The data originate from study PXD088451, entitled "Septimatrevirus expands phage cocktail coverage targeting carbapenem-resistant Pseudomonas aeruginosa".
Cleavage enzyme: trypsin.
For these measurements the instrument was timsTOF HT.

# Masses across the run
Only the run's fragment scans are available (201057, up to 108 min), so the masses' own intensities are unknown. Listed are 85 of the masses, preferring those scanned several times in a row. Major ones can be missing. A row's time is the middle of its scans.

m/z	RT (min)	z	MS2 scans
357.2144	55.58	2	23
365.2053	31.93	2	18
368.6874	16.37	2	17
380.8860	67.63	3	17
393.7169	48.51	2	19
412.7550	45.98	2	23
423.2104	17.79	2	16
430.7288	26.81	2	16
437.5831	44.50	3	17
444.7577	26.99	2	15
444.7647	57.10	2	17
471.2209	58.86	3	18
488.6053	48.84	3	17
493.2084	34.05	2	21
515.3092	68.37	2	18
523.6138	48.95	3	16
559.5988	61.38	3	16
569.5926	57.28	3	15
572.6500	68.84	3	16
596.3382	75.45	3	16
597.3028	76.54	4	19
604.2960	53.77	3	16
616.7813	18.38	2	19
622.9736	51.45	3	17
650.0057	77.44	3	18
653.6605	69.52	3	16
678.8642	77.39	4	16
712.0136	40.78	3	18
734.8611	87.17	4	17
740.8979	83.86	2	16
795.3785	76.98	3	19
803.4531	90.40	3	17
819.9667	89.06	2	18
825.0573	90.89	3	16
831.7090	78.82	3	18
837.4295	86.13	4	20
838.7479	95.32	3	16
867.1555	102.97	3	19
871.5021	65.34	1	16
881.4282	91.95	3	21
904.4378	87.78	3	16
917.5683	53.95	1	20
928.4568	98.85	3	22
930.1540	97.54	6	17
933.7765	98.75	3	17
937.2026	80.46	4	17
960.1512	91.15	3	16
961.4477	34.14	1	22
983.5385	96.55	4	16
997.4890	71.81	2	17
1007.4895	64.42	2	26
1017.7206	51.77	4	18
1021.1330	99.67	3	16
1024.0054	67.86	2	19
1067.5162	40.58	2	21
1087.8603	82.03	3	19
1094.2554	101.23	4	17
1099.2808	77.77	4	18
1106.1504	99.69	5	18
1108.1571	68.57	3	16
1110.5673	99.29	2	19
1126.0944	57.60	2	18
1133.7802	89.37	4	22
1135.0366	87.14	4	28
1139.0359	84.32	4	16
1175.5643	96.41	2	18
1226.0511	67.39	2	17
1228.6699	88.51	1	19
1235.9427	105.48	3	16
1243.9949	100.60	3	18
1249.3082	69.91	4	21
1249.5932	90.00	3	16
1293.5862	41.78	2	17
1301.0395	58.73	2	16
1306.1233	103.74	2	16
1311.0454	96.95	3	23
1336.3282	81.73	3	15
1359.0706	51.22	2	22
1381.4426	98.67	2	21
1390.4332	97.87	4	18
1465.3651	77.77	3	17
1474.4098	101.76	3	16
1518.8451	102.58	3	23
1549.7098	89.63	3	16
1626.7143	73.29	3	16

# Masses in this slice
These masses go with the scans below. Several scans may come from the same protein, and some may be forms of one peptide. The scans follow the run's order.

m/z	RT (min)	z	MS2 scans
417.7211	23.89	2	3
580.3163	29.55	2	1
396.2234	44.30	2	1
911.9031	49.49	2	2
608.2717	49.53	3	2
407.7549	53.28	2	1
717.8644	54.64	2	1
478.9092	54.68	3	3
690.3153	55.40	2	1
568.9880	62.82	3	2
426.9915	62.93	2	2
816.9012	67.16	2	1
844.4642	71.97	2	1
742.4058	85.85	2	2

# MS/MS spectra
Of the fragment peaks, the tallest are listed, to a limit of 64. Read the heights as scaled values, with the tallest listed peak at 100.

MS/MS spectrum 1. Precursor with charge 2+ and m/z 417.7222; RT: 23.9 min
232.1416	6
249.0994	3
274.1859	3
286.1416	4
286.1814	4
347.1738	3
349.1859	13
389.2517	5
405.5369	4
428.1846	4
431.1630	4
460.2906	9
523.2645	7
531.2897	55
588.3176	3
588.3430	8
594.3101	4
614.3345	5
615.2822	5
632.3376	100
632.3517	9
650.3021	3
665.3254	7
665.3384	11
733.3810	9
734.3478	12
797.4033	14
What each peak is: y2 (232.14); y3 (347.17); y5 (531.29); y6 (632.34); y7 (733.38); y6-H2O (614.33); b3-H2O (286.14)
Proposed sequence: TTTLADGR, probability 0.90
Protein: Uncharacterized protein (A0A6M4B789, Pseudomonas phage Epa15)

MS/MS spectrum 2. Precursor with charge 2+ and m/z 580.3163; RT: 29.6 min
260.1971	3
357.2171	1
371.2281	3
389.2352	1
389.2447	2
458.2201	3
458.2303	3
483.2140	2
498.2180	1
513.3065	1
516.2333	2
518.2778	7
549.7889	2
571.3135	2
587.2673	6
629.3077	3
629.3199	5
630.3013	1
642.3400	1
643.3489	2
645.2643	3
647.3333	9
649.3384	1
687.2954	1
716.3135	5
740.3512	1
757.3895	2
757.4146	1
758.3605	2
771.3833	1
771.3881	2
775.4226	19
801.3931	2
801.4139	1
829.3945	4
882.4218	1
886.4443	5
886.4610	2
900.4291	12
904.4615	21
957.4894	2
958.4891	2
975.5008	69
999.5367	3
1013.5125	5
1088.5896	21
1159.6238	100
What each peak is: y2 (260.20); y3 (389.24); y4 (518.28); y5 (647.33); y6 (775.42); y7 (904.46); y8 (975.50); y9 (1088.59); b5 (513.31); b6 (642.34); b7 (771.39); b8 (900.43); b9 (1013.51); y3-H2O (371.23); y5-H2O (629.32); y5-NH3 (630.30); y6-H2O (757.41); y7-H2O (886.44); y8-H2O (957.49); y8-NH3 (958.49); b8-H2O (882.42); parent-H2O++ (571.31); parent (1159.62); EKEE internal (516.23)
Proposed sequence: ALAEKEEELK, probability 0.99
Protein: Uncharacterized protein (A0A6M4B789, Pseudomonas phage Epa15)

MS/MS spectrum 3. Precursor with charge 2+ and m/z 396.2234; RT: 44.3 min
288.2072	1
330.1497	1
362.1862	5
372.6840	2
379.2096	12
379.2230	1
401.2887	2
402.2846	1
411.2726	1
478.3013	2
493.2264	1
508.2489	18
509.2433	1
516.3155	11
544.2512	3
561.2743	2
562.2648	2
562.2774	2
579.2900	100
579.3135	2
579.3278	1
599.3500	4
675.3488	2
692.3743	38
What each peak is: y3 (379.21); y4 (508.25); y5 (579.29); y6 (692.37); y3-NH3 (362.19); y5-H2O (561.27); y5-NH3 (562.26); y6-NH3 (675.35)
Proposed sequence: VLAEFGR, probability 0.90
Protein: Uncharacterized protein (A0A6M4B789, Pseudomonas phage Epa15)

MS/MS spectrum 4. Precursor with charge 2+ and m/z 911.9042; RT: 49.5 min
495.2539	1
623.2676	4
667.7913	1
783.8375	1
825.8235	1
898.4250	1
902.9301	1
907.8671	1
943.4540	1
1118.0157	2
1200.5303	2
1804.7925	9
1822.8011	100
What each peak is: y4 (495.25); y8 (943.45); y10 (1200.53); b5 (623.27); parent (1822.80)
Proposed sequence: EKYDSPC[Carbamidomethyl]GYLDYQGK, probability 0.60

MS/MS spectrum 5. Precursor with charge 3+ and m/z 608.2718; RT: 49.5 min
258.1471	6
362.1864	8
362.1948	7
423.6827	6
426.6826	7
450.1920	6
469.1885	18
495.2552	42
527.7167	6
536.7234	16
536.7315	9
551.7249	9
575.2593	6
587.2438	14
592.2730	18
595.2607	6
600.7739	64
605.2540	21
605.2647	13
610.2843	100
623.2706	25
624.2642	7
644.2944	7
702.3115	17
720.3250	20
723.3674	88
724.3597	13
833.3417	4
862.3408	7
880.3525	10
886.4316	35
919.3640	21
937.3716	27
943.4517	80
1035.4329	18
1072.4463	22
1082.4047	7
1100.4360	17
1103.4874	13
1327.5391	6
What each peak is: y4 (495.26); y5 (610.28); y6 (723.37); y6++ (362.19); y7 (886.43); y8 (943.45); y9 (1103.49); y10++ (600.77); y11++ (644.29); b2 (258.15); b5 (623.27); b6 (720.33); b7 (880.35); b8 (937.37); b8++ (469.19); b9 (1100.44); y5-H2O (592.27); b5-H2O (605.25); b6-H2O (702.31); b7-H2O (862.34); b8-H2O (919.36); a9 (1072.45)
Proposed sequence: EKYDSPC[Carbamidomethyl]GYLDYQGK, probability 0.99

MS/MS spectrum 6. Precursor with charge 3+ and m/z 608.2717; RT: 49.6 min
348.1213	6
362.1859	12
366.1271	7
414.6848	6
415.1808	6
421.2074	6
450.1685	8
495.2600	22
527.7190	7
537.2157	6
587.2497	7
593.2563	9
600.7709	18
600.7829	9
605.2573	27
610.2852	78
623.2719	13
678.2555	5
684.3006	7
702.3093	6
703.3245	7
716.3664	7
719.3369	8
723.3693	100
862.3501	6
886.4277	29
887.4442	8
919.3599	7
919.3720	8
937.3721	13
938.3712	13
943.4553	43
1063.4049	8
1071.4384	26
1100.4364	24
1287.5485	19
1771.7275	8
The same precursor as scan 5 and at about the same time. Recurring here: that scan's b9, y4, y5, y6, y6++, y7, y8 and y10++.
What each peak is: y4 (495.26); y5 (610.29); y6 (723.37); y6++ (362.19); y7 (886.43); y8 (943.46); y10++ (600.77); y11 (1287.55); b3 (421.21); b5 (623.27); b8 (937.37); b9 (1100.44); y5-NH3 (593.26); b5-H2O (605.26); b6-H2O (702.31); b7-H2O (862.35); b8-H2O (919.36); YDS-H2O internal (348.12); YDS internal (366.13); b8 isotope (938.37)
Proposed sequence: EKYDSPC[Carbamidomethyl]GYLDYQGK, probability 0.99

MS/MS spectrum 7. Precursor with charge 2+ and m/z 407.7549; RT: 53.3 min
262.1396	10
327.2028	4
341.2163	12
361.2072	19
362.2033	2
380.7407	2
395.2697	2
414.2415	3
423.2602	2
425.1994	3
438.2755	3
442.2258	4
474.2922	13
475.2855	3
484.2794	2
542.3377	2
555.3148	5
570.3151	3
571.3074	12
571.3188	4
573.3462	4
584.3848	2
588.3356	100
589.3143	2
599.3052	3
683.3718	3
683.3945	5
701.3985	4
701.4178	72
What each peak is: y2 (262.14); y3 (361.21); y4 (474.29); y5 (588.34); y6 (701.42); b3 (341.22); y5-NH3 (571.31); NLV internal (327.20); NLVD internal (442.23)
Proposed sequence: LLNLVDK, probability 0.99
Protein: Uncharacterized protein (A0A6M4B789, Pseudomonas phage Epa15)

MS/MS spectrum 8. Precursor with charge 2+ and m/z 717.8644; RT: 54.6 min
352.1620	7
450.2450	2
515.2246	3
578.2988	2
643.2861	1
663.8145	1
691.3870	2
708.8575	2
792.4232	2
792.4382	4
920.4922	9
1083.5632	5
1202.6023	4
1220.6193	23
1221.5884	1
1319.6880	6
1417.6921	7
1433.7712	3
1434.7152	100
What each peak is: y4 (450.25); y5 (578.30); y6 (691.39); y7 (792.44); y8 (920.49); y9 (1083.56); y10 (1220.62); y11 (1319.69); b3 (352.16); b4 (515.22); b5 (643.29); y10-H2O (1202.60); parent-H2O++ (708.86); parent (1434.72)
Proposed sequence: DVHYQTLQAFGR, probability 0.99
Protein: Uncharacterized protein (A0A6M4B789, Pseudomonas phage Epa15)

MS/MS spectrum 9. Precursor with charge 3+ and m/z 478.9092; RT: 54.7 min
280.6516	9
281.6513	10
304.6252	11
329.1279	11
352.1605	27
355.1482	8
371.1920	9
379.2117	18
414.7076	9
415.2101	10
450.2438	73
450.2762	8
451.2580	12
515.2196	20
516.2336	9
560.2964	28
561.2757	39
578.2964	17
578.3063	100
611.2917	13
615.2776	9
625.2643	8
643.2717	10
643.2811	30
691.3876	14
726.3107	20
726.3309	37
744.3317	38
The same neutral mass as scan 8, at another charge and at about the same time. Shared peaks include that scan's b3, b4, b5, y4, y5 and y6.
What each peak is: y3 (379.21); y4 (450.24); y5 (578.31); y6 (691.39); b3 (352.16); b4 (515.22); b5 (643.28); b6 (744.33); y5-NH3 (561.28); b5-H2O (625.26); b6-H2O (726.31)
Proposed sequence: DVHYQTLQAFGR, probability 0.99
Protein: Uncharacterized protein (A0A6M4B789, Pseudomonas phage Epa15)

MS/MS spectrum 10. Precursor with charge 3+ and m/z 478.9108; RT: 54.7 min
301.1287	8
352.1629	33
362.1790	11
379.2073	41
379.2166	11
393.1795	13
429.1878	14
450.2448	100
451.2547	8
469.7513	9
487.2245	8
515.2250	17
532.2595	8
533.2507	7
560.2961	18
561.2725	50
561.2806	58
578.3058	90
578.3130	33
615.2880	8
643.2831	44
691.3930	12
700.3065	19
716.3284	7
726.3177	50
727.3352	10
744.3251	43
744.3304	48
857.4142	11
Same neutral mass as scan 8, at another charge and at about the same time. The peaks in common include that scan's b3, b4, b5, y4, y5 and y6.
What each peak is: y3 (379.21); y4 (450.24); y5 (578.31); y6 (691.39); b3 (352.16); b4 (515.23); b5 (643.28); b6 (744.33); b7 (857.41); y3-NH3 (362.18); y5-NH3 (561.28); b6-H2O (726.32); a5 (615.29); HY internal (301.13); YQT internal (393.18); HYQ internal (429.19)
Proposed sequence: DVHYQTLQAFGR, probability 0.99
Protein: Uncharacterized protein (A0A6M4B789, Pseudomonas phage Epa15)

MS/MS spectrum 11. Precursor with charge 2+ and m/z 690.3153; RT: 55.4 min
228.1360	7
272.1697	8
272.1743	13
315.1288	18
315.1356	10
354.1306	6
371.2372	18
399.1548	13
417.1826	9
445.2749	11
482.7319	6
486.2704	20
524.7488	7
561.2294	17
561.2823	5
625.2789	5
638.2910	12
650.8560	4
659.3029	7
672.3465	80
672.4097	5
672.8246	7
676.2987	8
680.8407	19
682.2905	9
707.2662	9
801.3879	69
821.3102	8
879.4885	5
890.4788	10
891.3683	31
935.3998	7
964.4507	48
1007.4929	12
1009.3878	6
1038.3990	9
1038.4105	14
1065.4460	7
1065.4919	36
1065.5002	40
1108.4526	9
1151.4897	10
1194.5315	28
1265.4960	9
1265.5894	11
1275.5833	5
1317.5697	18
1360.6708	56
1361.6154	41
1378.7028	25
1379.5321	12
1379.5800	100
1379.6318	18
What each peak is: y2 (272.17); y3 (371.24); y4 (486.27); y5 (672.35); y6 (801.39); y7 (964.45); y7++ (482.73); y8 (1065.50); y9 (1194.53); y10 (1265.59); b3 (315.13); b8 (1009.39); b9 (1108.45); y8-NH3++ (524.75); b4-NH3 (399.15); b5-H2O (561.23)
Proposed sequence: NAETYEWDVPR, probability 0.99

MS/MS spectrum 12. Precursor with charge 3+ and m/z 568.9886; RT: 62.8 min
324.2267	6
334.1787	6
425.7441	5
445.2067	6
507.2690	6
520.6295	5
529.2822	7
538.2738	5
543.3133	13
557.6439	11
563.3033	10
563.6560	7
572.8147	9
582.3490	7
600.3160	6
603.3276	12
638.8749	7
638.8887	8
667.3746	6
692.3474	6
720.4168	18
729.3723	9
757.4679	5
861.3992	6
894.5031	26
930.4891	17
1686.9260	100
What each peak is: y5 (543.31); y8 (894.50); y11++ (582.35); y12++ (638.89); y13++ (720.42); b8-H2O (930.49); b10-H2O++ (572.81); parent-NH3+++ (563.30); LPI internal (324.23); YLG internal (334.18)
Proposed sequence: QHYLGLVHTLPIADK, probability 0.90

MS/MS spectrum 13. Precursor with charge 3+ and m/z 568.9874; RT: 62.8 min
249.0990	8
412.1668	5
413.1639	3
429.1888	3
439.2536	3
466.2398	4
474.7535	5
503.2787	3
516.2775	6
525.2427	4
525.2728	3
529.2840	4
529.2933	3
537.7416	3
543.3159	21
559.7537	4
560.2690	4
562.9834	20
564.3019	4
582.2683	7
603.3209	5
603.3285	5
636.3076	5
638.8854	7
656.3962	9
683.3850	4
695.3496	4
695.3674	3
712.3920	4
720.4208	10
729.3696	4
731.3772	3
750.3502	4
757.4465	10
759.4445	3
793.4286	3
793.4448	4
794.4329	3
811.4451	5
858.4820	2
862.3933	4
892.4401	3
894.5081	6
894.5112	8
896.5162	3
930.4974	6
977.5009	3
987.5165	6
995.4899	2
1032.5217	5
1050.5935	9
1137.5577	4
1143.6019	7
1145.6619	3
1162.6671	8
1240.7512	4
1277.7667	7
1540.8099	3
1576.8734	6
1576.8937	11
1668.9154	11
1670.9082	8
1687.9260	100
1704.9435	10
Same precursor as scan 12 and at about the same time. Recurring here: that scan's y5, y8, y12++ and y13++.
What each peak is: y5 (543.32); y6 (656.40); y7 (757.45); y8 (894.51); y12++ (638.89); y13++ (720.42); y14 (1576.89); b3 (429.19); b7 (811.45); b8++ (474.75); b9++ (525.27); y11-H2O (1145.66); b2-NH3 (249.10); b3-NH3 (412.17); b4-NH3 (525.24); b5-NH3 (582.27); b6-NH3 (695.35); b7-H2O (793.43); b7-NH3 (794.43); b8-H2O (930.50); b8-NH3++ (466.24); b9-NH3 (1032.52); b9-H2O++ (516.28); b14-H2O (1540.81); parent-H2O+++ (562.98); parent (1704.94)
Proposed sequence: QHYLGLVHTLPIADK, probability 0.99

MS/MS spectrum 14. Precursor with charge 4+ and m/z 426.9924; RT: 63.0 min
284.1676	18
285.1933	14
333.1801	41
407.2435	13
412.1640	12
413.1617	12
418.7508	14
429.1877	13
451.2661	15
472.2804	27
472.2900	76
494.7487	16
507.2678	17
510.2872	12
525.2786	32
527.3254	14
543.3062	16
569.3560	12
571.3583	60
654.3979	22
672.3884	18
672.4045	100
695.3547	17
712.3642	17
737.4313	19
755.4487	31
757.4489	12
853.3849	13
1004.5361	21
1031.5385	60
Same neutral mass as scan 13, in a different charge state and at about the same time. The peaks in common include that scan's b3, b9++, y5 and y7.
What each peak is: y3 (333.18); y5 (543.31); y7 (757.45); b3 (429.19); b6 (712.36); b9++ (525.28); b3-NH3 (412.16); b6-NH3 (695.35); b9-H2O (1031.54); LVHT internal (451.27)
Proposed sequence: QHYLGLVHTLPIADK, probability 0.90

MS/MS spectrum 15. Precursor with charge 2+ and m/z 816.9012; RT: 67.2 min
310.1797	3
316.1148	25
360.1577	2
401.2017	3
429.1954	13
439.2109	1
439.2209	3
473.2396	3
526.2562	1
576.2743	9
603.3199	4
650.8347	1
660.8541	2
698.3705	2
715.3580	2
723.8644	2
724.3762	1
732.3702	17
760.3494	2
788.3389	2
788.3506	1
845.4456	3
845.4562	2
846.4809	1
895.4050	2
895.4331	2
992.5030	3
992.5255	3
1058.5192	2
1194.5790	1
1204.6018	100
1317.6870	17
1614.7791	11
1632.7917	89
What each peak is: y2 (310.18); y3 (439.22); y4 (576.27); y6 (732.37); y7 (845.46); y8 (992.53); y10 (1204.60); y11 (1317.69); y12++ (723.86); b3 (316.11); b4 (429.20); b5 (526.26); b7 (788.35); b11 (1194.58); y11-NH3++ (650.83); y12-NH3++ (715.36); a4 (401.20); a7 (760.35); parent (1632.79); PDF internal (360.16); LPDF internal (473.24)
Proposed sequence: GEELPDFIGVHEYK, probability 0.99
Protein: Uncharacterized protein (A0A6M4B789, Pseudomonas phage Epa15)

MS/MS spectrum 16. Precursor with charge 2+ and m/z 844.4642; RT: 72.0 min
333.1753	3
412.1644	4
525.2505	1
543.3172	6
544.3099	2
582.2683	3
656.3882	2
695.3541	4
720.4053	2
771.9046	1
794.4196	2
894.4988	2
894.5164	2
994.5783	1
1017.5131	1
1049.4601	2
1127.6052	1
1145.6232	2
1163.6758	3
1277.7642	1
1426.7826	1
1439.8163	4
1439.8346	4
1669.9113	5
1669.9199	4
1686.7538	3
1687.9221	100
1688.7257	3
Against scan 13, the neutral mass is about 17.03 Da lighter. Shared peaks include that scan's y5, y6, y8 and y13++. Shifted by that mass: scan 13's b3 to 412.16, b7 to 794.42.
What each peak is: y3 (333.18); y5 (543.32); y6 (656.39); y8 (894.50); y11 (1163.68); y13 (1439.83); y13++ (720.41); b3 (412.16); b4 (525.25); b5 (582.27); b6 (695.35); b7 (794.42); b10 (1145.62); b13 (1426.78); b10-H2O (1127.61); parent (1687.92)
Proposed sequence: [Gln->pyro-Glu]-QHYLGLVHTLPIADK, probability 0.99

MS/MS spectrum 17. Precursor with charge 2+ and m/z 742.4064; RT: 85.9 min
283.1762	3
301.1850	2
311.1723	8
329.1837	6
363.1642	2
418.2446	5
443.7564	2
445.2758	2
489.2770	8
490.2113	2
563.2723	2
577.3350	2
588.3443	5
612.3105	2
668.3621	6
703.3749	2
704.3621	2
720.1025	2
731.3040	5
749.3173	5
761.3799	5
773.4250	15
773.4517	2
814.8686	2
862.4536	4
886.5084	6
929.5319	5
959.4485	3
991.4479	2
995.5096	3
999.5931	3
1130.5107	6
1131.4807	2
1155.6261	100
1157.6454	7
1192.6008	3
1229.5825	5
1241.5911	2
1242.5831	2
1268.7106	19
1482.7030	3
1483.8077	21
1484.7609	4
What each peak is: y4 (445.28); y8 (929.53); y10 (1155.63); y11 (1268.71); b3 (329.18); b6 (668.36); b3-H2O (311.17); b11-NH3 (1192.60); a3 (301.19); parent (1483.81)
Proposed sequence: NTIPELLEELGQK, probability 0.99
Protein: Uncharacterized protein (A0A6M4B789, Pseudomonas phage Epa15)

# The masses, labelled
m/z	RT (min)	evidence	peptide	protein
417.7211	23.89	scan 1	TTTLADGR	Uncharacterized protein (A0A6M4B789)
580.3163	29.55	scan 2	ALAEKEEELK	Uncharacterized protein (A0A6M4B789)
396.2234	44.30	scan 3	VLAEFGR	Uncharacterized protein (A0A6M4B789)
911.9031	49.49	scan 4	EKYDSPC[Carbamidomethyl]GYLDYQGK (uncertain)	-
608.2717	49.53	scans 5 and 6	EKYDSPC[Carbamidomethyl]GYLDYQGK	-
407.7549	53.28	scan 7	LLNLVDK	Uncharacterized protein (A0A6M4B789)
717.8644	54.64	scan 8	DVHYQTLQAFGR	Uncharacterized protein (A0A6M4B789)
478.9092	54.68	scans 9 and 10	DVHYQTLQAFGR	Uncharacterized protein (A0A6M4B789)
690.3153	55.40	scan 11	NAETYEWDVPR	-
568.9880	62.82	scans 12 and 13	QHYLGLVHTLPIADK	-
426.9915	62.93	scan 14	QHYLGLVHTLPIADK	-
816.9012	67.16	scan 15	GEELPDFIGVHEYK	Uncharacterized protein (A0A6M4B789)
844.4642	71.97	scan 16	[Gln->pyro-Glu]-QHYLGLVHTLPIADK	-
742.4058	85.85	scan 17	NTIPELLEELGQK	Uncharacterized protein (A0A6M4B789)

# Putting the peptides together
- Scans 1, 2, 3, 7, 8, 9, 10, 15 and 17: 7 peptides of Uncharacterized protein (A0A6M4B789, Pseudomonas phage Epa15). These scans cover residues 40-46, 60-69, 74-94, 131-137, 162-173 and 179-192 of its 206 residues.